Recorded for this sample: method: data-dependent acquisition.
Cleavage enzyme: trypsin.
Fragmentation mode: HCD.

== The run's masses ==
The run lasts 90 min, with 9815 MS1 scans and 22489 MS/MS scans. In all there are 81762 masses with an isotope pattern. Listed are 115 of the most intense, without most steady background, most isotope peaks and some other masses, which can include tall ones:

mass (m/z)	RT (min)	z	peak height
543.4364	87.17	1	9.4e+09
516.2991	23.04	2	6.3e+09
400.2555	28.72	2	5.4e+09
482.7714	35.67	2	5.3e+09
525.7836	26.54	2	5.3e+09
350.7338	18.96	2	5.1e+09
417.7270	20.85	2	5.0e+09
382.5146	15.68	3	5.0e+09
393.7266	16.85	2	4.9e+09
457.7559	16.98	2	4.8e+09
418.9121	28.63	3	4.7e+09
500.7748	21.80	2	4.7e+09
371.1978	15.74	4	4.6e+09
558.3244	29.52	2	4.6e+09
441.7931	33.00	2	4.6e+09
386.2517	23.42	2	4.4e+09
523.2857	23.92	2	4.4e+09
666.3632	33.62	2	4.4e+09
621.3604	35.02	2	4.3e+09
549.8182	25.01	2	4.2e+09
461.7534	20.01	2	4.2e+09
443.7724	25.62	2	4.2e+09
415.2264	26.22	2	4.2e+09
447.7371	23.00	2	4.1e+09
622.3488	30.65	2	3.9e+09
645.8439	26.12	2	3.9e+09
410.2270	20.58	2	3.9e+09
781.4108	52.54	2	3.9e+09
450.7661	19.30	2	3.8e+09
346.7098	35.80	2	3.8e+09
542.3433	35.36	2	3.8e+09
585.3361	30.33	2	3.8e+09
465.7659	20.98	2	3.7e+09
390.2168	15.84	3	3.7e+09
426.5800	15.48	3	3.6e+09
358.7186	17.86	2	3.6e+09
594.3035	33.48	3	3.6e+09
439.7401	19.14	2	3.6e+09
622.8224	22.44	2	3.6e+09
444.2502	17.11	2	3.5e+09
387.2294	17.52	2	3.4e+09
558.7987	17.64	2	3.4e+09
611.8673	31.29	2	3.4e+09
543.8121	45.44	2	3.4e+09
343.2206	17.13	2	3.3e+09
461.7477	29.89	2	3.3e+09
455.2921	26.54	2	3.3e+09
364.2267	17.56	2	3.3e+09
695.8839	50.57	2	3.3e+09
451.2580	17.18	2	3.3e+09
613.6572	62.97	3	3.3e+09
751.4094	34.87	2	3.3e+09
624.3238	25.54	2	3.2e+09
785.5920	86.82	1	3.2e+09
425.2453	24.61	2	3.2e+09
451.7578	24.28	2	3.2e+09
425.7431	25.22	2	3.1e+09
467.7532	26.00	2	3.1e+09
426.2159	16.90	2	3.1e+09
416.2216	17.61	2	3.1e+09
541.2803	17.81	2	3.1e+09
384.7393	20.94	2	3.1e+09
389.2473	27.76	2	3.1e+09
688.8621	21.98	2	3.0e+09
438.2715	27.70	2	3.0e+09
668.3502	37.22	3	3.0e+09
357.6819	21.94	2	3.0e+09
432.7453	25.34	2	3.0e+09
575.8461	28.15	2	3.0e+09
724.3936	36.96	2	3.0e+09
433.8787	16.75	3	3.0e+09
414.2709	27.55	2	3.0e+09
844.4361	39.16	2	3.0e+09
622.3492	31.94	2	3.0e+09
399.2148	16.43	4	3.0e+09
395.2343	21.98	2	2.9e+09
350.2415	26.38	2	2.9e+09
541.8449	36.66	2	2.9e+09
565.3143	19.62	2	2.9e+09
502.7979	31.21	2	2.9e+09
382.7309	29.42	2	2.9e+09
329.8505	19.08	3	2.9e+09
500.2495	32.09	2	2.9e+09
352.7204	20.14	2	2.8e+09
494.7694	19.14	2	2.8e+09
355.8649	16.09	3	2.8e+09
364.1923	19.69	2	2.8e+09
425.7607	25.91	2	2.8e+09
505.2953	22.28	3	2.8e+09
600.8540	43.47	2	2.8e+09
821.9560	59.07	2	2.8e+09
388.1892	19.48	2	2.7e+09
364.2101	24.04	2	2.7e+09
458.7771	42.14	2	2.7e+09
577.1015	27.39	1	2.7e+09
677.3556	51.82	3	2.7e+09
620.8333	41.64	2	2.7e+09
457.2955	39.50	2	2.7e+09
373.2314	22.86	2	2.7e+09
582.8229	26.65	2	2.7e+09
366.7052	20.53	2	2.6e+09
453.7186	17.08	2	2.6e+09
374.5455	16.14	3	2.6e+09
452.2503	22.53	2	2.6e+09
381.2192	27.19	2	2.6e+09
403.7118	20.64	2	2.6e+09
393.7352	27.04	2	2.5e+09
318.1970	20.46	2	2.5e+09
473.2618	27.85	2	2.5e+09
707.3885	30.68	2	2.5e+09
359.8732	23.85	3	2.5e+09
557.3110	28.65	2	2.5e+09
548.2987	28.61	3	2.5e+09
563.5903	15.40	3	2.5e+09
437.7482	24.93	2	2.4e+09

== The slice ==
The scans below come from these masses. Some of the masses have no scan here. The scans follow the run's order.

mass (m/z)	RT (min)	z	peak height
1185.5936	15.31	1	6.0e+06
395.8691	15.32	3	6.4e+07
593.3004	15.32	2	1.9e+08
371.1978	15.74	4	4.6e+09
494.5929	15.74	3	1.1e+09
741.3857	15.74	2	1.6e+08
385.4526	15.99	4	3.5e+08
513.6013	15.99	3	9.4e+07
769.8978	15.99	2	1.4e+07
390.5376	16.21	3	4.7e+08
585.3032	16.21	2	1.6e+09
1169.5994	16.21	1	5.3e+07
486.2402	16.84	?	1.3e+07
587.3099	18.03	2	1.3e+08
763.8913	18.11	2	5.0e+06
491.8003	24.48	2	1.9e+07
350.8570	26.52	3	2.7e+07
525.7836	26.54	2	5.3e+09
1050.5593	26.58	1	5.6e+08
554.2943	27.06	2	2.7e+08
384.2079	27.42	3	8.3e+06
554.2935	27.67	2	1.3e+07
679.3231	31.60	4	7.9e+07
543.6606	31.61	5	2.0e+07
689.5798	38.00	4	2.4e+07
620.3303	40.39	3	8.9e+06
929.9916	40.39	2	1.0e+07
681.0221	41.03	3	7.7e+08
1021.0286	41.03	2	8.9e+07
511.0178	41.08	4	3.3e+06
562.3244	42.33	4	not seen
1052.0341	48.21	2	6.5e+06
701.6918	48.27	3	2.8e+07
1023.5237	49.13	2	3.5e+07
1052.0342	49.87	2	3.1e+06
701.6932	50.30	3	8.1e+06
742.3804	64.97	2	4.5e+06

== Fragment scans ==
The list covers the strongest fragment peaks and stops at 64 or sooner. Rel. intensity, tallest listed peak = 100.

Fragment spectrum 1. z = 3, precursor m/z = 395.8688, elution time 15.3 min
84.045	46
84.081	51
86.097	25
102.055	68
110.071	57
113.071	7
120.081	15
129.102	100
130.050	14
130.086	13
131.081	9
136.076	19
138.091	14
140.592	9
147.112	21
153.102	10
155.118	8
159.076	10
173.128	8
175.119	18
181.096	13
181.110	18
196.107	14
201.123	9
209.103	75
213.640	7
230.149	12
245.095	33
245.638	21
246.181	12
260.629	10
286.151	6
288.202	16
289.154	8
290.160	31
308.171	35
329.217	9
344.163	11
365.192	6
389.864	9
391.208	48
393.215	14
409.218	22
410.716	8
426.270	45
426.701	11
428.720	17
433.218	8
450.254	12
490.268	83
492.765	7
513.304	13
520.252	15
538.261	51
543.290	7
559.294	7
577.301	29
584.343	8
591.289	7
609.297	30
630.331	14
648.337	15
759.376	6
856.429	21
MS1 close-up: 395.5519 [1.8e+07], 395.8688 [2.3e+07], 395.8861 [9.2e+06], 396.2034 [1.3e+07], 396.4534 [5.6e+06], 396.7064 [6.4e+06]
Shortlist:
  HAVTEASPM[Oxidation]VK 99%
Fragment matches: 84.045 (imm. E-H2O); 84.081 (imm. K-NH3); 102.055 (imm. E); 110.071 (imm. H); 129.102 (y1-H2O); 130.086 (y1-NH3); 131.081 (internal-AS-CO); 147.112 (y1); 159.076 (internal-AS); 173.128 (internal-VT-CO); 181.110 (a2); 196.107 (b4-H2O²⁺); 201.123 (internal-VT); 209.103 (b2); 213.640 (y4-CH4SO²⁺); 245.095 (internal-PM[Oxidation]); 245.638 (y4²⁺); 246.181 (y2); 260.629 (b5-H2O²⁺); 289.154 (y5²⁺); 290.160 (b3-H2O); 308.171 (b3); 329.217 (y3-CH4SO); 344.163 (internal-PM[Oxidation]V); 389.864 (precursor-H2O³⁺); 391.208 (b4-H2O); 393.215 (y3); 409.218 (b4); 426.270 (y4-CH4SO); 490.268 (y4); 513.304 (y5-CH4SO); 538.261 (b5); 559.294 (y5-H2O); 577.301 (y5); 584.343 (y6-CH4SO); 591.289 (b6-H2O); 609.297 (b6); 630.331 (y6-H2O); 648.337 (y6)

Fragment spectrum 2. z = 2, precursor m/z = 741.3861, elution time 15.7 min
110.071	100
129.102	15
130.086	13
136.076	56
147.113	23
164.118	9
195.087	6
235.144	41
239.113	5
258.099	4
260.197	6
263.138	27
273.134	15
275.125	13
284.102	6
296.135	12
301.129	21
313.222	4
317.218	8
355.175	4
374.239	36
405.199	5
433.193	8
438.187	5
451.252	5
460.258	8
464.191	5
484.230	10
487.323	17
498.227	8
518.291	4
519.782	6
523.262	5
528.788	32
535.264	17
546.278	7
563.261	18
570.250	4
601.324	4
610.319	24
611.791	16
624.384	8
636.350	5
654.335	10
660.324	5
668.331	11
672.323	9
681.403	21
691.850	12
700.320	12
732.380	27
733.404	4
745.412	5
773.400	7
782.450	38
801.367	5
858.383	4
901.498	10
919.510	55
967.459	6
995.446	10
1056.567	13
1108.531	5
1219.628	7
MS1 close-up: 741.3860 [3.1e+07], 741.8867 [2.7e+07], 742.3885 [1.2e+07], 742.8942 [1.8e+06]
Shortlist:
  VYYHHTGHIGGIK 99%
Fragment matches: 110.071 (imm. H); 129.102 (y1-H2O); 130.086 (y1-NH3); 136.076 (imm. Y); 147.113 (y1); 195.087 (internal-GH); 235.144 (a2); 239.113 (internal-HT); 260.197 (y2); 263.138 (b2); 273.134 (internal-YH-CO); 275.125 (internal-HH); 296.135 (internal-HTG); 301.129 (internal-YH); 317.218 (y3); 374.239 (y4); 433.193 (internal-HHTG); 438.187 (internal-YHH); 451.252 (y9-H2O²⁺); 460.258 (y9²⁺); 464.191 (internal-YYH); 487.323 (y5); 498.227 (b8²⁺); 519.782 (y10-H2O²⁺); 528.788 (y10²⁺); 535.264 (a4); 563.261 (b4); 610.319 (y11²⁺); 611.791 (b11²⁺); 624.384 (y6); 668.331 (b12²⁺); 672.323 (a5); 681.403 (y7); 691.850 (y12²⁺); 700.320 (b5); 732.380 (precursor-H2O²⁺); 782.450 (y8); 801.367 (b6); 858.383 (b7); 901.498 (y9-H2O); 919.510 (y9); 995.446 (b8); 1056.567 (y10); 1108.531 (b9); 1219.628 (y11)

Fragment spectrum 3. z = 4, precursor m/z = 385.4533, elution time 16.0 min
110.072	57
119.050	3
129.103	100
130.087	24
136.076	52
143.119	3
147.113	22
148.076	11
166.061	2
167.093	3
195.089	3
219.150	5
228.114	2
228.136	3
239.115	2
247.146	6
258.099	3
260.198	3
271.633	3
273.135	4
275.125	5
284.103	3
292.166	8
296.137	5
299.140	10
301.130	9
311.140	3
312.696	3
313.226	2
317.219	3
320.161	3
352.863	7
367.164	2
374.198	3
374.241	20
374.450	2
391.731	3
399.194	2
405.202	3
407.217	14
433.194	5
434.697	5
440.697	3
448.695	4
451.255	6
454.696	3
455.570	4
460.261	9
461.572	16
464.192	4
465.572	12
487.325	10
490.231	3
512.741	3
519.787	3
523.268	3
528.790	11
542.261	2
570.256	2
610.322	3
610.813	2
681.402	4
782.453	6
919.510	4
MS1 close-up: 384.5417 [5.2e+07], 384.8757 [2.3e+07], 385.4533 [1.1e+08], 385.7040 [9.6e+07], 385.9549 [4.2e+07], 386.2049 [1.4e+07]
Compared with scan 2, this peptide measures about 57.03 Da heavier. The peaks in common include scan 2's y4, y5, y7, y8, y9, y9²⁺, y10²⁺ and y11²⁺. Shifted by that mass: scan 2's b2 to 320.161.
Shortlist:
  [Carbamidomethyl]-VYYHHTGHIGGIK 85%
Fragment matches: 110.072 (imm. H); 129.103 (a1); 130.087 (y1-NH3); 136.076 (imm. Y); 147.113 (y1); 167.093 (internal-GH-CO); 195.089 (internal-GH); 228.136 (internal-IGG); 239.115 (internal-HT); 260.198 (y2); 273.135 (internal-YH-CO); 275.125 (internal-HH); 292.166 (a2); 296.137 (internal-HTG); 301.130 (internal-YH); 312.696 (y6²⁺); 317.219 (y3); 320.161 (b2); 352.863 (y10³⁺); 374.241 (y4); 391.731 (y8²⁺); 407.217 (y11³⁺); 433.194 (internal-HHTG); 451.255 (y9-H2O²⁺); 460.261 (y9²⁺); 461.572 (y12³⁺); 464.192 (internal-YYH); 487.325 (y5); 519.787 (y10-H2O²⁺); 528.790 (y10²⁺); 610.322 (y11²⁺); 681.402 (y7); 782.453 (y8); 919.510 (y9)

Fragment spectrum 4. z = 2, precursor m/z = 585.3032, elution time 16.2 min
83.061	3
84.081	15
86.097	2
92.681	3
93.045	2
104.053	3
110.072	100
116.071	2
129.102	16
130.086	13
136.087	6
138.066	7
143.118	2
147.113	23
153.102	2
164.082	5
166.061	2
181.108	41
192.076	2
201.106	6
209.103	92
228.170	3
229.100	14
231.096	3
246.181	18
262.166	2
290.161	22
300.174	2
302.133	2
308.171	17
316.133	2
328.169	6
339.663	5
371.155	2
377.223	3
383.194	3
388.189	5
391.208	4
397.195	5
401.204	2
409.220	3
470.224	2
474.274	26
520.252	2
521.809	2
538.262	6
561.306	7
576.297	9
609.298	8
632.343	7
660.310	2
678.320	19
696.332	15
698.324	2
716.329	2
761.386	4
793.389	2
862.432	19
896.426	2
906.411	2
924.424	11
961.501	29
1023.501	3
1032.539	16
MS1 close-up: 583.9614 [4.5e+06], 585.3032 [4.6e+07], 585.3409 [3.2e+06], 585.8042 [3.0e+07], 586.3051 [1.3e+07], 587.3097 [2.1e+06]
Relative to scan 1, this peptide measures about 15.99 Da lighter. Recurring here: that scan's b2, b3, b4, b5, b6, y1 and y2. Moved by the same mass: scan 1's y3 to 377.223, y4 to 474.274, y5 to 561.306, y6 to 632.343.
Shortlist:
  HAVTEASPMVK 99%
Fragment matches: 84.081 (imm. K-NH3); 104.053 (imm. M); 110.072 (imm. H); 129.102 (y1-H2O); 130.086 (y1-NH3); 147.113 (y1); 181.108 (a2); 201.106 (internal-PM-CO); 209.103 (b2); 228.170 (y2-H2O); 229.100 (internal-PM); 231.096 (internal-TE); 246.181 (y2); 290.161 (b3-H2O); 302.133 (internal-TEA); 308.171 (b3); 316.133 (internal-SPM); 328.169 (internal-PMV); 339.663 (b7-H2O²⁺); 377.223 (y3); 388.189 (b8-H2O²⁺); 391.208 (b4-H2O); 397.195 (b8²⁺); 401.204 (internal-AVTE); 409.220 (b4); 474.274 (y4); 520.252 (b5-H2O); 538.262 (b5); 561.306 (y5); 576.297 (precursor-H2O²⁺); 609.298 (b6); 632.343 (y6); 678.320 (b7-H2O); 696.332 (b7); 761.386 (y7); 793.389 (b8); 862.432 (y8); 896.426 (a9); 906.411 (b9-H2O); 924.424 (b9); 961.501 (y9); 1023.501 (b10); 1032.539 (y10)

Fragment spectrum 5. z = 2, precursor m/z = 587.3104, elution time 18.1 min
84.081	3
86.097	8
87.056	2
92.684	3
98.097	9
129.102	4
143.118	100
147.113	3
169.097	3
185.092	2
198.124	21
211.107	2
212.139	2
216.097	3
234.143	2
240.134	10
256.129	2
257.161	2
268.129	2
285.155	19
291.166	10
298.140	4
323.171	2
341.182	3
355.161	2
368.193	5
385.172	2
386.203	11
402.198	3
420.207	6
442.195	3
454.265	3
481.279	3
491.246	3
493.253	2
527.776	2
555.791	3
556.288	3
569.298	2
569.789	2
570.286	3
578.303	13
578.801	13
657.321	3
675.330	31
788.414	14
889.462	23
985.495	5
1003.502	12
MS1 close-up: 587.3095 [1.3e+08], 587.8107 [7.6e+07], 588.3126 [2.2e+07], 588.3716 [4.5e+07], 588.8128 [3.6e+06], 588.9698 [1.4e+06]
Shortlist:
  [Carbamidomethyl]-LNTLSPAEGSK 80%
Fragment matches: 84.081 (imm. K-NH3); 86.097 (imm. L/I); 87.056 (imm. N); 129.102 (y1-H2O); 143.118 (a1); 147.113 (y1); 169.097 (internal-PA); 185.092 (internal-SP); 216.097 (internal-NT); 234.143 (y2); 256.129 (internal-SPA); 257.161 (a2); 268.129 (b2-NH3); 285.155 (b2); 291.166 (y3); 298.140 (internal-PAE); 355.161 (internal-PAEG); 368.193 (b3-H2O); 385.172 (internal-SPAE); 386.203 (b3); 402.198 (y4-H2O); 420.207 (y4); 442.195 (internal-PAEGS); 481.279 (b4-H2O); 491.246 (y5); 493.253 (y10-H2O²⁺); 569.298 (b5-NH3); 570.286 (y6-H2O); 578.303 (precursor-H2O²⁺); 578.801 (precursor-H2O²⁺ iso1); 657.321 (y7-H2O); 675.330 (y7); 788.414 (y8); 889.462 (y9); 985.495 (y10-H2O); 1003.502 (y10)

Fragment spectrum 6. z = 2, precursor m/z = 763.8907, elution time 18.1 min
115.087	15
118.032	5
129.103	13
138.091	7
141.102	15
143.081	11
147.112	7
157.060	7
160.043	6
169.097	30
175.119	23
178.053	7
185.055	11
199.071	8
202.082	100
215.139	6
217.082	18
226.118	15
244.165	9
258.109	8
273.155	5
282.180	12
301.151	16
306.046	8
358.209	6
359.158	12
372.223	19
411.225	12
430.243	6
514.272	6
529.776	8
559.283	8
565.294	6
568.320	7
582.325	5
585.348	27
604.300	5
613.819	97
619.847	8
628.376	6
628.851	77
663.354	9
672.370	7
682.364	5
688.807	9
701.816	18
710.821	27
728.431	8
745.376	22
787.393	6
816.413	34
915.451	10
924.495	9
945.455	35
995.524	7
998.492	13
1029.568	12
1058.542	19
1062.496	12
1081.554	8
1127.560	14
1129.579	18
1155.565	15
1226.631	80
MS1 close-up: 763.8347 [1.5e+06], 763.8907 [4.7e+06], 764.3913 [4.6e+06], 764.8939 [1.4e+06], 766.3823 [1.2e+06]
Shortlist:
  SNVPALEAC[Carbamidomethyl]PQK[Carbamidomethyl]R 70%
Fragment matches: 141.102 (internal-PA-CO); 169.097 (internal-PA); 175.119 (y1); 185.055 (b2-NH3); 202.082 (b2); 226.118 (internal-PQ); 273.155 (a3); 282.180 (internal-PAL); 301.151 (b3); 411.225 (internal-PALE); 529.776 (y8²⁺); 565.294 (y9²⁺); 568.320 (y4-NH3); 582.325 (b6); 585.348 (y4); 613.819 (y10²⁺); 663.354 (y11²⁺); 745.376 (y5); 816.413 (y6); 945.455 (y7); 1058.542 (y8); 1129.579 (y9); 1226.631 (y10)

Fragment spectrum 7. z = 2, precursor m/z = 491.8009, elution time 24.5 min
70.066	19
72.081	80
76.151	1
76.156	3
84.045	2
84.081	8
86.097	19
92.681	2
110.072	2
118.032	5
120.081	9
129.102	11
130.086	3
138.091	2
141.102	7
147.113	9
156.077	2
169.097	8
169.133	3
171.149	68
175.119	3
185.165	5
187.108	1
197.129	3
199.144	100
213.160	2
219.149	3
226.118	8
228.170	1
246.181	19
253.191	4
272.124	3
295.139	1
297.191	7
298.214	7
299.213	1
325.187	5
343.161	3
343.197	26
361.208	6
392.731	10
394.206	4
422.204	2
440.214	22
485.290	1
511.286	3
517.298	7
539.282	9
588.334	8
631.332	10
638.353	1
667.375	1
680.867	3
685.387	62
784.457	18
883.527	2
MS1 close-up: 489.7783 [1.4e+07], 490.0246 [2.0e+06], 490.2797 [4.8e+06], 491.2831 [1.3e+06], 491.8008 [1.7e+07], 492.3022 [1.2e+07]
Shortlist:
  VVVPAGVDVK 99%
Fragment matches: 70.066 (imm. P); 72.081 (imm. V); 84.081 (imm. K-NH3); 129.102 (y1-H2O); 130.086 (y1-NH3); 141.102 (internal-PA-CO); 147.113 (y1); 169.097 (internal-PA); 169.133 (internal-VP-CO); 171.149 (a2); 197.129 (internal-VP); 199.144 (b2); 226.118 (internal-PAG); 228.170 (y2-H2O); 246.181 (y2); 272.124 (internal-GVD); 298.214 (b3); 325.187 (internal-VPAG); 343.161 (internal-AGVD); 343.197 (y7²⁺); 361.208 (y3); 392.731 (y8²⁺); 440.214 (internal-PAGVD); 517.298 (y5); 539.282 (internal-PAGVDV); 588.334 (y6); 667.375 (y7-H2O); 685.387 (y7); 784.457 (y8); 883.527 (y9)

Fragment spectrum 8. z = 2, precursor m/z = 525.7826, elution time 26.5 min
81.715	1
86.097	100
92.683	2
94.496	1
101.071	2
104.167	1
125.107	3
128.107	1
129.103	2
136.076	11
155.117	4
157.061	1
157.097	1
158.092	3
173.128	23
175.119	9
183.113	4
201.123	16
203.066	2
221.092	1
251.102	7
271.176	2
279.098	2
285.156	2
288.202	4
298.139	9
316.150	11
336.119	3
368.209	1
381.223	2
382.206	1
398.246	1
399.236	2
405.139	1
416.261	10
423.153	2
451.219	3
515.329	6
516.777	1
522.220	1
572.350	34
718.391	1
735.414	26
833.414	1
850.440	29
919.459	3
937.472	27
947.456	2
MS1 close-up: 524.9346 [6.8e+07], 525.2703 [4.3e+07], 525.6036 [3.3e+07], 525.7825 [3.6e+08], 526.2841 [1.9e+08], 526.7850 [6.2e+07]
Shortlist:
  LSDYGVQLR 99%
Fragment matches: 86.097 (imm. L/I); 101.071 (imm. Q); 129.103 (internal-GV-CO); 136.076 (imm. Y); 157.097 (internal-GV); 158.092 (y1-NH3); 173.128 (a2); 175.119 (y1); 183.113 (b2-H2O); 201.123 (b2); 203.066 (internal-SD); 221.092 (internal-YG); 251.102 (internal-DY-CO); 271.176 (y2-NH3); 279.098 (internal-DY); 285.156 (internal-GVQ); 288.202 (y2); 298.139 (b3-H2O); 316.150 (b3); 336.119 (internal-DYG); 368.209 (y6²⁺); 399.236 (y3-NH3); 416.261 (y3); 423.153 (internal-SDYG); 515.329 (y4); 516.777 (precursor-H2O²⁺); 572.350 (y5); 718.391 (y6-NH3); 735.414 (y6); 833.414 (y7-NH3); 850.440 (y7); 919.459 (y8-H2O); 937.472 (y8)

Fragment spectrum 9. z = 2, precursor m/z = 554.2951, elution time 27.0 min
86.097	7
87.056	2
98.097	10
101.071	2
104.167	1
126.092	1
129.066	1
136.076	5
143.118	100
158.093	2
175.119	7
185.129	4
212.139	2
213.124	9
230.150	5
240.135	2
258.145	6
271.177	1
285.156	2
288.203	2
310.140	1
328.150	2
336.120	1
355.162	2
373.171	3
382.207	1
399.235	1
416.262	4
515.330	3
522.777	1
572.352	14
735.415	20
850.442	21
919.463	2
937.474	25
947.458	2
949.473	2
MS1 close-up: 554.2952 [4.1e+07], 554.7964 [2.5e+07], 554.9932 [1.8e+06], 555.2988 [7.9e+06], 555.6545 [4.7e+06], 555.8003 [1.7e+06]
Compared with scan 8, the neutral mass is about 57.03 Da heavier. Shared peaks include that scan's y1, y2, y3, y4, y5, y6, y7 and y8. Shifted by that mass: scan 8's b2 to 258.145, b3 to 373.171.
Shortlist:
  [Carbamidomethyl]-LSDYGVQLR 80%
Fragment matches: 86.097 (imm. L/I); 101.071 (imm. Q); 136.076 (imm. Y); 143.118 (a1); 158.093 (y1-NH3); 175.119 (y1); 230.150 (a2); 240.135 (b2-H2O); 258.145 (b2); 271.177 (y2-NH3); 285.156 (internal-GVQ); 288.203 (y2); 336.120 (internal-DYG); 355.162 (b3-H2O); 373.171 (b3); 399.235 (y3-NH3); 416.262 (y3); 515.330 (y4); 572.352 (y5); 735.415 (y6); 850.442 (y7); 919.463 (y8-H2O); 937.474 (y8)

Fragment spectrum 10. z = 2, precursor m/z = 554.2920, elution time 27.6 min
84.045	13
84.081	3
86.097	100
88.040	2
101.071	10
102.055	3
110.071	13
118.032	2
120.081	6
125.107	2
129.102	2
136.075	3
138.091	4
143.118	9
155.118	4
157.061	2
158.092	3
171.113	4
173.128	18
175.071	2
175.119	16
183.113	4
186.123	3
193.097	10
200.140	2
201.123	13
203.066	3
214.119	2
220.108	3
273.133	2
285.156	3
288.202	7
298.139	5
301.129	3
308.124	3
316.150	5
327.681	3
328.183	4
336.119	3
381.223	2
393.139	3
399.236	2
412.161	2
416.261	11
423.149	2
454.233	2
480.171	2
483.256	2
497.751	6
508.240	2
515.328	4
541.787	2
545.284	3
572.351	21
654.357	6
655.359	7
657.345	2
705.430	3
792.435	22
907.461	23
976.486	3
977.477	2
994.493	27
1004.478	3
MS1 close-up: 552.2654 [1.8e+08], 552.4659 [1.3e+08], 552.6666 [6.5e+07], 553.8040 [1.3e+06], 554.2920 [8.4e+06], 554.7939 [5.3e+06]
Shortlist: none found

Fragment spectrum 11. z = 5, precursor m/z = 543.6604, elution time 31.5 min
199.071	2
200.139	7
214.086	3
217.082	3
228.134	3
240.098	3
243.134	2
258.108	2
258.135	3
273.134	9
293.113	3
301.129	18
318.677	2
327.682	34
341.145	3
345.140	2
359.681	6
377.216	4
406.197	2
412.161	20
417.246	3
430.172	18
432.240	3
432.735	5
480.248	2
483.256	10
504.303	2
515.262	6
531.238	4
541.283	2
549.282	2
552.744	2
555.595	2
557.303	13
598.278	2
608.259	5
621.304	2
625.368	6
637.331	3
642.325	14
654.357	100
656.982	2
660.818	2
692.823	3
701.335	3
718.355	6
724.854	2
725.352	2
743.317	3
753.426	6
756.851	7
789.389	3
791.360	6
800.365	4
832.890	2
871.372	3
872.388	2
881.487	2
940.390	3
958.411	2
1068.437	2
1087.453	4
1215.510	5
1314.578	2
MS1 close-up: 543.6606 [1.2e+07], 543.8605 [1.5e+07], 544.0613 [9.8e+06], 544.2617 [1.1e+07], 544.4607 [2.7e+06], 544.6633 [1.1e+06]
Shortlist:
  M[Oxidation]ATPHINAEMGDFADVVLMPGDPLR selected as M+1 10%
  MATPHINAEMGDFADVVLM[Oxidation]PGDPLR selected as M+1 10%
  MATPHINAEM[Oxidation]GDFADVVLMPGDPLR selected as M+1 10%
  MATPHIN[Deamidated]AEMGDFADVVLM[Oxidation]PGDPLR 5%
Fragment matches (best match): 318.677 (y6-H2O²⁺); 327.682 (y6²⁺); 480.248 (internal-PGDPL); 483.256 (y4-NH3); 557.303 (y5); 637.331 (y6-NH3); 654.357 (y6); 743.317 (b14-NH3²⁺)

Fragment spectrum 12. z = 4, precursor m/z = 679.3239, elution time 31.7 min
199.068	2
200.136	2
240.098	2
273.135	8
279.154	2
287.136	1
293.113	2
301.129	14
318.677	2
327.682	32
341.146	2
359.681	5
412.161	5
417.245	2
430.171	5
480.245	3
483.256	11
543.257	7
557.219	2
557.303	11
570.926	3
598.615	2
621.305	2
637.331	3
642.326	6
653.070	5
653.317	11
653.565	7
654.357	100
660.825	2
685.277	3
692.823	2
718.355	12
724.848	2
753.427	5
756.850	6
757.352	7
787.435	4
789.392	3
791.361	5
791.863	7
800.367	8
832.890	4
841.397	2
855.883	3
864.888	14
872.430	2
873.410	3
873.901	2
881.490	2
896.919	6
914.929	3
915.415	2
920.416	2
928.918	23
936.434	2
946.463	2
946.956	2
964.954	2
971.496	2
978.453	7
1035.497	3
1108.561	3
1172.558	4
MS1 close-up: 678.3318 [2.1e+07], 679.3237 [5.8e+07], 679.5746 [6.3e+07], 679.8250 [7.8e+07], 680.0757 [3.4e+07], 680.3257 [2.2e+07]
Shortlist: unknown

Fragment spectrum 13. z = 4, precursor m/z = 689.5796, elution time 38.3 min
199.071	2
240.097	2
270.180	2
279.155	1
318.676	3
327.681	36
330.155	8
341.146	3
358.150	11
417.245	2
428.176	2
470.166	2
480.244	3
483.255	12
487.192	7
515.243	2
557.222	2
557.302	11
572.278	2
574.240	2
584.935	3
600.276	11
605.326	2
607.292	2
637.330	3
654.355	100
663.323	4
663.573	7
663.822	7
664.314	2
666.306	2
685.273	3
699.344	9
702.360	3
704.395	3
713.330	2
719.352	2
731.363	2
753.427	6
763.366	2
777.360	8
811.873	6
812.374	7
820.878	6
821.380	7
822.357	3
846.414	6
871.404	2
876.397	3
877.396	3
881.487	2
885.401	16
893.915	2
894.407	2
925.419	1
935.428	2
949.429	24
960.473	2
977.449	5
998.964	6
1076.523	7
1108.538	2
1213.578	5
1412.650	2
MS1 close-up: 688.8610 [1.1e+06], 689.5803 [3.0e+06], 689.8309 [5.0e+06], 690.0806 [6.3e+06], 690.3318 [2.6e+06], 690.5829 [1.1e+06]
Shortlist:
  [Acetyl]-M[Oxidation]ATPHINAEMGDFADVVLMPGDPLR 30%
Fragment matches: 279.155 (y5²⁺); 318.676 (y6-H2O²⁺); 327.681 (y6²⁺); 480.244 (internal-PGDPL); 483.255 (y4-NH3); 557.302 (y5); 637.330 (y6-NH3); 654.355 (y6); 876.397 (b8-H2O); 877.396 (b8-H2O iso1); 894.407 (b8)

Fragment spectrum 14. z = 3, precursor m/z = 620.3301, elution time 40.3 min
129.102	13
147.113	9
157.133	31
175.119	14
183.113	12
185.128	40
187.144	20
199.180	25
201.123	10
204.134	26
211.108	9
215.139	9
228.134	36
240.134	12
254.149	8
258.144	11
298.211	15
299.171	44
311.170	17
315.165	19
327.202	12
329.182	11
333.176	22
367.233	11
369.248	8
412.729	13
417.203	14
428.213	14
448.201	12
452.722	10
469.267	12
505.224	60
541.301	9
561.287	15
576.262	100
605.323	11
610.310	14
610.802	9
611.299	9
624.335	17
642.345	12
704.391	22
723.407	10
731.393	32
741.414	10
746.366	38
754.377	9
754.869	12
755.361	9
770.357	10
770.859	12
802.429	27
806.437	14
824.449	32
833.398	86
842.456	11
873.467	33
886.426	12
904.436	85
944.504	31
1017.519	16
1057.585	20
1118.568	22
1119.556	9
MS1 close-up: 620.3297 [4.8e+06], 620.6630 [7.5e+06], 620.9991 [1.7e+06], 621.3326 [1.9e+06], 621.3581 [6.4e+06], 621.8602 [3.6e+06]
Shortlist:
  INALETVTIASK[Acetyl]AGDEGK 90%
Fragment matches: 129.102 (y1-H2O); 147.113 (y1); 157.133 (internal-AL-CO); 183.113 (internal-TV-H2O); 185.128 (internal-AL); 187.144 (internal-TI-CO); 201.123 (internal-TV); 204.134 (y2); 211.108 (b2-NH3); 215.139 (internal-TI); 228.134 (b2); 240.134 (internal-SK[Acetyl]-H2O); 258.144 (internal-SK[Acetyl]); 299.171 (b3); 311.170 (internal-ASK[Acetyl]-H2O); 315.165 (y3-H2O); 329.182 (internal-ASK[Acetyl]); 333.176 (y3); 417.203 (y8²⁺); 428.213 (internal-NALE); 448.201 (y4); 452.722 (y9²⁺); 505.224 (y5); 541.301 (b5); 576.262 (y6); 624.335 (b6-H2O); 642.345 (b6); 723.407 (b7-H2O); 741.414 (b7); 746.366 (y7); 824.449 (b8-H2O); 833.398 (y8); 842.456 (b8); 886.426 (y9-H2O); 904.436 (y9); 1017.519 (y10); 1118.568 (y11)

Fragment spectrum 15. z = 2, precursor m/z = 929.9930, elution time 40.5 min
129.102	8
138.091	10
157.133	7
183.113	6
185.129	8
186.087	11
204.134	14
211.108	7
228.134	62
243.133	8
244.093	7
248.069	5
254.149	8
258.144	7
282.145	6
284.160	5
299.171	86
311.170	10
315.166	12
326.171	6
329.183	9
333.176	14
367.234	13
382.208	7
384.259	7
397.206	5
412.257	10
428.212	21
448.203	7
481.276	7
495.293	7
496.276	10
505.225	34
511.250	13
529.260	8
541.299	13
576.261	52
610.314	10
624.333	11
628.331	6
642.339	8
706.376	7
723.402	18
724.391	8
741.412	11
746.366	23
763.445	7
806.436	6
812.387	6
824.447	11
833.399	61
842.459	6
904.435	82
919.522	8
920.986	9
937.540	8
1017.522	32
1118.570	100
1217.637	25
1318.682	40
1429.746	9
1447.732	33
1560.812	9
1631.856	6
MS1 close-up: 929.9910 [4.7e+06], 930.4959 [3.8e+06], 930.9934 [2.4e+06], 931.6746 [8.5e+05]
Same neutral mass as scan 14, at another charge and at about the same time. Recurring here: that scan's y4, y5, y6, y7, y8, y9, y10 and y11.
Shortlist:
  INALETVTIASK[Acetyl]AGDEGK 90%
Fragment matches: 129.102 (y1-H2O); 157.133 (internal-AL-CO); 185.129 (internal-AL); 186.087 (internal-NA); 204.134 (y2); 211.108 (b2-NH3); 228.134 (b2); 243.133 (internal-LE); 244.093 (internal-AGD); 258.144 (internal-SK[Acetyl]); 282.145 (b3-NH3); 299.171 (b3); 311.170 (internal-ASK[Acetyl]-H2O); 315.166 (y3-H2O); 329.183 (internal-ASK[Acetyl]); 333.176 (y3); 384.259 (a4); 412.257 (b4); 428.212 (internal-NALE); 448.203 (y4); 505.225 (y5); 541.299 (b5); 576.261 (y6); 624.333 (b6-H2O); 642.339 (b6); 723.402 (b7-H2O); 724.391 (b7-NH3); 741.412 (b7); 746.366 (y7); 824.447 (b8-H2O); 833.399 (y8); 842.459 (b8); 904.435 (y9); 920.986 (precursor-H2O²⁺); 937.540 (b9-H2O); 1017.522 (y10); 1118.570 (y11); 1217.637 (y12); 1318.682 (y13); 1447.732 (y14); 1560.812 (y15); 1631.856 (y16)

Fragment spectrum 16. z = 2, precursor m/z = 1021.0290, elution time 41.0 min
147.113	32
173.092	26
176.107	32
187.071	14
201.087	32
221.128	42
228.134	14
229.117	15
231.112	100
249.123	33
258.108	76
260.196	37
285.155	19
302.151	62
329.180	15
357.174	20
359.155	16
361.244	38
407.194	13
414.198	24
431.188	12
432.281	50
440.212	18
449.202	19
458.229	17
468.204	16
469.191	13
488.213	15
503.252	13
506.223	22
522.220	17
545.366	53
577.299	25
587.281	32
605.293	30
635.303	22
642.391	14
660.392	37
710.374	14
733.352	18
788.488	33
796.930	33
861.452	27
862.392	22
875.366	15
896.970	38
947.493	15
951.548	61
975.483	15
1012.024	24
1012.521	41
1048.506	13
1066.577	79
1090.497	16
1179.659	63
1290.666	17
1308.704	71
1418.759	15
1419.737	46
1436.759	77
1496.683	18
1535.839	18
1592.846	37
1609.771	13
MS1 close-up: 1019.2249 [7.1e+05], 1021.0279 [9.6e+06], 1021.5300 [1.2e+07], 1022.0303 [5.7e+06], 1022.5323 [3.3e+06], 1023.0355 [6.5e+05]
Shortlist:
  FTAEGVQEIDYKDIATLK 99%
Fragment matches: 147.113 (y1); 173.092 (internal-TA); 187.071 (internal-EG); 201.087 (internal-AE); 221.128 (a2); 228.134 (internal-VQ); 229.117 (internal-ID); 231.112 (b2-H2O); 249.123 (b2); 258.108 (internal-QE); 260.196 (y2); 285.155 (internal-GVQ); 302.151 (b3-H2O); 357.174 (internal-VQE); 359.155 (internal-TAEG); 361.244 (y3); 407.194 (internal-DYK); 414.198 (internal-EGVQ); 431.188 (b4-H2O); 432.281 (y4); 449.202 (b4); 488.213 (b5-H2O); 506.223 (b5); 522.220 (internal-DYKD); 545.366 (y5); 577.299 (a6); 587.281 (b6-H2O); 605.293 (b6); 660.392 (y6); 710.374 (y12-NH3²⁺); 733.352 (b7); 788.488 (y7); 796.930 (y14²⁺); 861.452 (y15²⁺); 862.392 (b8); 896.970 (y16²⁺); 947.493 (y17²⁺); 951.548 (y8); 975.483 (b9); 1012.024 (precursor-H2O²⁺); 1012.521 (precursor-NH3²⁺); 1066.577 (y9); 1090.497 (b10); 1179.659 (y10); 1308.704 (y11); 1418.759 (y12-H2O); 1419.737 (y12-NH3); 1436.759 (y12); 1496.683 (b13); 1535.839 (y13); 1592.846 (y14); 1609.771 (b14)

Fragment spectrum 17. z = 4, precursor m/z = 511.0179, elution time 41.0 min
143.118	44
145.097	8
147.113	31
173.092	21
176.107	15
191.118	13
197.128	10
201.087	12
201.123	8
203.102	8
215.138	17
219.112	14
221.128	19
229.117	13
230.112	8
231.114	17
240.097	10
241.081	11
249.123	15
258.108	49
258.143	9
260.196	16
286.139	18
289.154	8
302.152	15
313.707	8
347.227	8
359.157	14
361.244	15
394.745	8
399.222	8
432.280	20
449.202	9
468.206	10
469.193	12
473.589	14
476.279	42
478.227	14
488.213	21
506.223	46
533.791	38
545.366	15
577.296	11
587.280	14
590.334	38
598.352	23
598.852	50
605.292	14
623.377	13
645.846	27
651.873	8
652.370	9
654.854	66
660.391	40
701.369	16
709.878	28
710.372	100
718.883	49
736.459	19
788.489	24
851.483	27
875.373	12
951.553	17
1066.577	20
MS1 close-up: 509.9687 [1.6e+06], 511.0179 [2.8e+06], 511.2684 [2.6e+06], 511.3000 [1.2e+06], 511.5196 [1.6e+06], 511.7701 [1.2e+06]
Same neutral mass as scan 16, at another charge and at about the same time. The peaks in common include that scan's y2, y3, y4, y5, y6, y7, y8 and y9.
Shortlist:
  FTAEGVQEIDYKDIATLK 99%
Fragment matches: 145.097 (internal-TA-CO); 147.113 (y1); 173.092 (internal-TA); 197.128 (internal-TL-H2O); 201.087 (internal-AE); 201.123 (internal-ID-CO); 215.138 (internal-TL); 221.128 (a2); 229.117 (internal-ID); 230.112 (internal-QE-CO); 231.114 (b2-H2O); 240.097 (internal-QE-H2O); 249.123 (b2); 258.108 (internal-QE); 260.196 (y2); 286.139 (internal-EGV); 302.152 (b3-H2O); 359.157 (internal-TAEG); 361.244 (y3); 394.745 (y7²⁺); 432.280 (y4); 449.202 (b4); 476.279 (y8²⁺); 478.227 (a5); 488.213 (b5-H2O); 506.223 (b5); 533.791 (y9²⁺); 545.366 (y5); 577.296 (a6); 587.280 (b6-H2O); 590.334 (y10²⁺); 605.292 (b6); 645.846 (y11-H2O²⁺); 654.854 (y11²⁺); 660.391 (y6); 709.878 (y12-H2O²⁺); 710.372 (y12-NH3²⁺); 718.883 (y12²⁺); 788.489 (y7); 951.553 (y8); 1066.577 (y9)

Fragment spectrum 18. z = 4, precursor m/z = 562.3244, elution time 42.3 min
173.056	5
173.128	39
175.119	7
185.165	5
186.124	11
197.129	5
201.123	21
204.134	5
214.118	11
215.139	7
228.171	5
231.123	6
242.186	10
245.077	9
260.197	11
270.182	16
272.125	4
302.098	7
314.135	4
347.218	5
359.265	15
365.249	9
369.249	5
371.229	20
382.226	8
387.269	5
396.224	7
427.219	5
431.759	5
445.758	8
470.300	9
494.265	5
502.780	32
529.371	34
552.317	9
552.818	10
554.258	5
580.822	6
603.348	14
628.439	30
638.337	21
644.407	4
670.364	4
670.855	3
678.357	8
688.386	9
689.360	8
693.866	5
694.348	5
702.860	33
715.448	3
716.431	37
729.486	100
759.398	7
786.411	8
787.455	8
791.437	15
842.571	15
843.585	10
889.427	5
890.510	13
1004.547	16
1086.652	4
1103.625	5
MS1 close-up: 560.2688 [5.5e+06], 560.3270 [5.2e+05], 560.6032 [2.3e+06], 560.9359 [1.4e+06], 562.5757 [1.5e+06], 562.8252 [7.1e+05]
Shortlist:
  VKHPSEIVNVGDEITVK[Acetyl]VLK 90%
Fragment matches: 173.056 (internal-GD); 173.128 (internal-TV-CO); 186.124 (internal-VN-CO); 197.129 (internal-IT-H2O); 201.123 (internal-TV); 214.118 (internal-VN); 215.139 (internal-IT); 228.171 (b2); 242.186 (y2-H2O); 245.077 (internal-DE); 260.197 (y2); 270.182 (internal-VK[Acetyl]); 272.125 (internal-VGD); 302.098 (internal-GDE); 314.135 (internal-PSE); 347.218 (b3-H2O); 359.265 (y3); 365.249 (y6²⁺); 369.249 (internal-VK[Acetyl]V); 371.229 (internal-TVK[Acetyl]); 396.224 (b7²⁺); 427.219 (internal-PSEI); 445.758 (b8²⁺); 470.300 (internal-TVK[Acetyl]V); 494.265 (b9-NH3²⁺); 502.780 (b9²⁺); 529.371 (y4); 552.317 (b10²⁺); 552.818 (b10²⁺ iso1); 580.822 (b11²⁺); 628.439 (y5); 638.337 (b12²⁺); 678.357 (b6); 694.348 (b13-NH3²⁺); 702.860 (b13²⁺); 729.486 (y6); 759.398 (b14²⁺); 791.437 (b7); 842.571 (y7); 890.510 (b8); 1004.547 (b9); 1103.625 (b10)

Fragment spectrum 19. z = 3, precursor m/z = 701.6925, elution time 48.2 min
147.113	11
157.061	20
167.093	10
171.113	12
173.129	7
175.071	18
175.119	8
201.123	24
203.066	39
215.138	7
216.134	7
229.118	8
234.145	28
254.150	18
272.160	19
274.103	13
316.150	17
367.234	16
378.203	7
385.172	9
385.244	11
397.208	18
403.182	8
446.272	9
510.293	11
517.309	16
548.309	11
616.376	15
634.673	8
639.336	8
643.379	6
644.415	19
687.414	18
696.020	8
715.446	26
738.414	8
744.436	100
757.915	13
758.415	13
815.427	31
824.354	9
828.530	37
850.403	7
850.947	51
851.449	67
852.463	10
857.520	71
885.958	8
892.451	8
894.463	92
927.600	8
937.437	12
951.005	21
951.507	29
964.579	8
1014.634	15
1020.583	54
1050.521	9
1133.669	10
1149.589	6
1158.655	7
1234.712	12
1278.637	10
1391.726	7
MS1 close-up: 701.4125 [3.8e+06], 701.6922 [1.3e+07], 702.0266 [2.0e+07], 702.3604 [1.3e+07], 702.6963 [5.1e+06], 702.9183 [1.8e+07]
Shortlist:
  SDLSADINEH[Carbamidomethyl]LIVELYSK 85%
Fragment matches: 147.113 (y1); 175.071 (a2); 203.066 (b2); 216.134 (y2-H2O); 234.145 (y2); 254.150 (internal-LSA-H2O); 272.160 (internal-LSA); 274.103 (internal-SAD); 316.150 (b3); 385.172 (b4-H2O); 397.208 (y3); 403.182 (b4); 510.293 (y4); 639.336 (y5); 696.020 (precursor-NH3³⁺); 757.915 (y12²⁺); 758.415 (y12²⁺ iso1); 815.427 (y13²⁺); 850.947 (y14²⁺); 851.449 (y14²⁺ iso1); 885.958 (y15-NH3²⁺); 894.463 (y15²⁺); 951.005 (y16²⁺); 951.507 (y16²⁺ iso1); 964.579 (y8); 1158.655 (y9)

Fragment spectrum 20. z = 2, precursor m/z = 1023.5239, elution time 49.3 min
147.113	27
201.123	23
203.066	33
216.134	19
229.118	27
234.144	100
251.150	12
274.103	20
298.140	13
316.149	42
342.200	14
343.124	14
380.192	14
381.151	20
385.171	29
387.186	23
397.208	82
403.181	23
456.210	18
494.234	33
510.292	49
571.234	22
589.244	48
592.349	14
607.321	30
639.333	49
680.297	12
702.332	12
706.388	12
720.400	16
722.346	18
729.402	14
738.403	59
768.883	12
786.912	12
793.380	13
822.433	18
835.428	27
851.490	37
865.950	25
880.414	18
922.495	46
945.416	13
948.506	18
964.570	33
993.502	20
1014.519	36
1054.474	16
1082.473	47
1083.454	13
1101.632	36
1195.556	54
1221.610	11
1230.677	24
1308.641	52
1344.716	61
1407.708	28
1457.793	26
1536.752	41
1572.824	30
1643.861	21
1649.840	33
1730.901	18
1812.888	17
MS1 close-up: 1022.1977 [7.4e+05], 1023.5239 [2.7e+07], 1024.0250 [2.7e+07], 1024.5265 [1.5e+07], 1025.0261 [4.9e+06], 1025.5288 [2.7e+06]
Compared with scan 19, the neutral mass is about 57.02 Da lighter. The peaks in common include scan 19's b3, b4, y1, y2, y3, y4, y5 and y8. Moved by the same mass, divided by the ion's charge: that scan's y9 to 1101.632, y12²⁺ to 729.402, y13²⁺ to 786.912, y14²⁺ to 822.433, y15²⁺ to 865.950.
Shortlist:
  SDLSADINEHLIVELYSK 99%
Fragment matches: 147.113 (y1); 201.123 (internal-LS); 203.066 (b2); 216.134 (y2-H2O); 229.118 (internal-DL); 234.144 (y2); 251.150 (internal-HL); 274.103 (internal-SAD); 298.140 (b3-H2O); 316.149 (b3); 342.200 (internal-IVE); 380.192 (internal-EHL); 381.151 (internal-NEH); 385.171 (b4-H2O); 387.186 (internal-DLSA); 397.208 (y3); 403.181 (b4); 456.210 (b5-H2O); 494.234 (internal-INEH); 510.292 (y4); 571.234 (b6-H2O); 589.244 (b6); 607.321 (y10-NH3²⁺); 639.333 (y5); 702.332 (b7); 729.402 (y12²⁺); 738.403 (y6); 768.883 (b14²⁺); 786.912 (y13²⁺); 822.433 (y14²⁺); 851.490 (y7); 865.950 (y15²⁺); 922.495 (y16²⁺); 945.416 (b9); 964.570 (y8); 1014.519 (precursor-H2O²⁺); 1054.474 (a10); 1082.473 (b10); 1101.632 (y9); 1195.556 (b11); 1230.677 (y10); 1308.641 (b12); 1344.716 (y11); 1407.708 (b13); 1457.793 (y12); 1536.752 (b14); 1572.824 (y13); 1643.861 (y14); 1649.840 (b15); 1730.901 (y15); 1812.888 (b16)

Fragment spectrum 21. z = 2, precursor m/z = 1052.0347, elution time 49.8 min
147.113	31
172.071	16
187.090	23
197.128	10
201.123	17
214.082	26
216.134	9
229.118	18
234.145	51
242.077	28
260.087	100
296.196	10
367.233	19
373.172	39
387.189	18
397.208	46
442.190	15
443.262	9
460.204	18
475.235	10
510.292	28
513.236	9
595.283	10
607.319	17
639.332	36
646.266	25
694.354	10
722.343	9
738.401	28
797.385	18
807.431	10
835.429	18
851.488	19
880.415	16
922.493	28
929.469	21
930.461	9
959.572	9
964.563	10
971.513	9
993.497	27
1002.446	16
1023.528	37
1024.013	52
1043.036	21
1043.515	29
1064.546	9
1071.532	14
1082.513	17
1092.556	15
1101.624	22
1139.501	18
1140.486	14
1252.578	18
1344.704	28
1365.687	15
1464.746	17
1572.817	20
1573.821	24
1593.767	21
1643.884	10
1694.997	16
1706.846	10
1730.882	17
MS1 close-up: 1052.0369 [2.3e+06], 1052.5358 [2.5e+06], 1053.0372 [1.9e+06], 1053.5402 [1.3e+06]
The same neutral mass as scan 19, in a different charge state, but 2 min later. A modification may sit on another residue here, which would move the fragments between the two sites. Recurring here: that scan's y1, y2, y3, y4, y5 and y8.
Shortlist:
  [Carbamidomethyl]-SDLSADINEHLIVELYSK 70%
Fragment matches: 147.113 (y1); 201.123 (internal-LS); 216.134 (y2-H2O); 229.118 (internal-DL); 234.145 (y2); 242.077 (b2-H2O); 260.087 (b2); 373.172 (b3); 387.189 (internal-DLSA); 397.208 (y3); 442.190 (b4-H2O); 460.204 (b4); 510.292 (y4); 513.236 (b5-H2O); 607.319 (y10-NH3²⁺); 639.332 (y5); 646.266 (b6); 738.401 (y6); 797.385 (b14²⁺); 851.488 (y7); 922.493 (y16²⁺); 964.563 (y8); 1002.446 (b9); 1043.036 (precursor-H2O²⁺); 1043.515 (precursor-NH3²⁺); 1101.624 (y9); 1139.501 (b10); 1252.578 (b11); 1344.704 (y11); 1365.687 (b12); 1464.746 (b13); 1572.817 (y13); 1573.821 (y13 iso1); 1593.767 (b14); 1643.884 (y14); 1706.846 (b15); 1730.882 (y15)

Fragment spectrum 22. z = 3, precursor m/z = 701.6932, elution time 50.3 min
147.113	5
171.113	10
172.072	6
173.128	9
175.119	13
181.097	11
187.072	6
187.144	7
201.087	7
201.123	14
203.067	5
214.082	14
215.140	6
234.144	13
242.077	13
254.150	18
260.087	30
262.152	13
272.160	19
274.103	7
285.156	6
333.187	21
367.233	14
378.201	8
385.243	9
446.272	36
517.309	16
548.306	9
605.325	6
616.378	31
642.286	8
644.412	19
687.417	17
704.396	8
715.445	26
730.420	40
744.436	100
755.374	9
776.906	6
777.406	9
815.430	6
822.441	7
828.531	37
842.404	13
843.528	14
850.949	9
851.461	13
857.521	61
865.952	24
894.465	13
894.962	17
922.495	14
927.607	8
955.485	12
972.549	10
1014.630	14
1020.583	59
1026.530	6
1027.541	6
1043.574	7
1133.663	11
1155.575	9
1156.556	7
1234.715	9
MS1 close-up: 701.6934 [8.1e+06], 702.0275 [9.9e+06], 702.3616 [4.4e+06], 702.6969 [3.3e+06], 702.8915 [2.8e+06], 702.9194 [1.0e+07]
Shortlist:
  [Carbamidomethyl]-SDLSADINEHLIVELYSK 35%
Fragment matches: 147.113 (y1); 234.144 (y2); 242.077 (b2-H2O); 260.087 (b2); 822.441 (y14²⁺); 865.952 (y15²⁺); 922.495 (y16²⁺)

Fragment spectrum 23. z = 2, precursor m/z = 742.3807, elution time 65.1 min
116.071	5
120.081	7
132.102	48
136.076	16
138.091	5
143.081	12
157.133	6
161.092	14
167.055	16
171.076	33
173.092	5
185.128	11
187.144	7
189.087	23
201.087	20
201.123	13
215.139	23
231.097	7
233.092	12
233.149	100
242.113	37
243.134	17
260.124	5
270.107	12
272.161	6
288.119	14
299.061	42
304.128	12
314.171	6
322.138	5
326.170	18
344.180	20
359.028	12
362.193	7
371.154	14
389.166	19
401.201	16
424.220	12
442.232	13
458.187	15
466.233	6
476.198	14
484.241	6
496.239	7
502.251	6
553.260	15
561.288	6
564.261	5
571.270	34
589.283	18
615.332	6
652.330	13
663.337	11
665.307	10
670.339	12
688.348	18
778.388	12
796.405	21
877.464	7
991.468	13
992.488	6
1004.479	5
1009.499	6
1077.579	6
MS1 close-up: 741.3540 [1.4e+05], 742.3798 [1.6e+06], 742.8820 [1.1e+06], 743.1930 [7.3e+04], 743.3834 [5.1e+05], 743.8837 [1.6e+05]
Shortlist:
  STAESIVYSALETL 99%
Fragment matches: 132.102 (y1); 136.076 (imm. Y); 157.133 (internal-AL-CO); 161.092 (a2); 171.076 (b2-H2O); 173.092 (internal-TA); 185.128 (internal-AL); 189.087 (b2); 201.087 (internal-AE); 201.123 (internal-SI); 215.139 (y2-H2O); 231.097 (internal-ET); 233.149 (y2); 242.113 (b3-H2O); 243.134 (internal-LE); 260.124 (b3); 270.107 (internal-AES-H2O); 272.161 (internal-SAL); 288.119 (internal-AES); 304.128 (internal-YSA-H2O); 314.171 (internal-ALE); 322.138 (internal-YSA); 344.180 (y3-H2O); 362.193 (y3); 371.154 (b4-H2O); 389.166 (b4); 401.201 (internal-AESI); 458.187 (b5-H2O); 476.198 (b5); 561.288 (a6); 571.270 (b6-H2O); 589.283 (b6); 615.332 (y6-H2O); 670.339 (b7-H2O); 688.348 (b7); 778.388 (y7-H2O); 796.405 (y7); 877.464 (y8-H2O); 991.468 (b10-H2O); 1077.579 (y10-H2O)

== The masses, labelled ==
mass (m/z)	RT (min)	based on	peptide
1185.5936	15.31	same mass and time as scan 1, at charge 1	HAVTEASPM[Oxidation]VK
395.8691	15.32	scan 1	HAVTEASPM[Oxidation]VK
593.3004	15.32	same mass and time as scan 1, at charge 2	HAVTEASPM[Oxidation]VK
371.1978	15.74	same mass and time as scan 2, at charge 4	VYYHHTGHIGGIK
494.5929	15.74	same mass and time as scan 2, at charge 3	VYYHHTGHIGGIK
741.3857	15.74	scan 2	VYYHHTGHIGGIK
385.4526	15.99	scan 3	[Carbamidomethyl]-VYYHHTGHIGGIK
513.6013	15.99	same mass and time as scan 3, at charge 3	[Carbamidomethyl]-VYYHHTGHIGGIK
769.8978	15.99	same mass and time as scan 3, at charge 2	[Carbamidomethyl]-VYYHHTGHIGGIK
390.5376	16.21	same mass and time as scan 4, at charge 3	HAVTEASPMVK
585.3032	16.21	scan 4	HAVTEASPMVK
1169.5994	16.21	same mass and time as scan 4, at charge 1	HAVTEASPMVK
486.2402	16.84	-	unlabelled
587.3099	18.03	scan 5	[Carbamidomethyl]-LNTLSPAEGSK (uncertain)
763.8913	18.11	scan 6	SNVPALEAC[Carbamidomethyl]PQK[Carbamidomethyl]R (uncertain)
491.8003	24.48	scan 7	VVVPAGVDVK
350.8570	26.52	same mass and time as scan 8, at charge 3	LSDYGVQLR
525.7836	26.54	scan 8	LSDYGVQLR
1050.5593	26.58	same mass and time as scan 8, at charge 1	LSDYGVQLR
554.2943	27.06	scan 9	[Carbamidomethyl]-LSDYGVQLR (uncertain)
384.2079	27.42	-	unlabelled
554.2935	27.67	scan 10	unlabelled
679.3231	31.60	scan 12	unlabelled
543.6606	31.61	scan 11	M[Oxidation]ATPHINAEMGDFADVVLMPGDPLR selected as M+1 (only a guess)
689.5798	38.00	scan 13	[Acetyl]-M[Oxidation]ATPHINAEMGDFADVVLMPGDPLR (only a guess)
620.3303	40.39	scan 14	INALETVTIASK[Acetyl]AGDEGK
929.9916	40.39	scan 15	INALETVTIASK[Acetyl]AGDEGK
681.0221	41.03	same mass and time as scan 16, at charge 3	FTAEGVQEIDYKDIATLK
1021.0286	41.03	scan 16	FTAEGVQEIDYKDIATLK
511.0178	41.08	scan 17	FTAEGVQEIDYKDIATLK
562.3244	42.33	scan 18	VKHPSEIVNVGDEITVK[Acetyl]VLK
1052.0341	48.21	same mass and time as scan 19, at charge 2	SDLSADINEH[Carbamidomethyl]LIVELYSK
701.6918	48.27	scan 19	SDLSADINEH[Carbamidomethyl]LIVELYSK
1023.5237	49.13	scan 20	SDLSADINEHLIVELYSK
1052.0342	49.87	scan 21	[Carbamidomethyl]-SDLSADINEHLIVELYSK (uncertain)
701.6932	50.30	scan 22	[Carbamidomethyl]-SDLSADINEHLIVELYSK (only a guess)
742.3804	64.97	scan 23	STAESIVYSALETL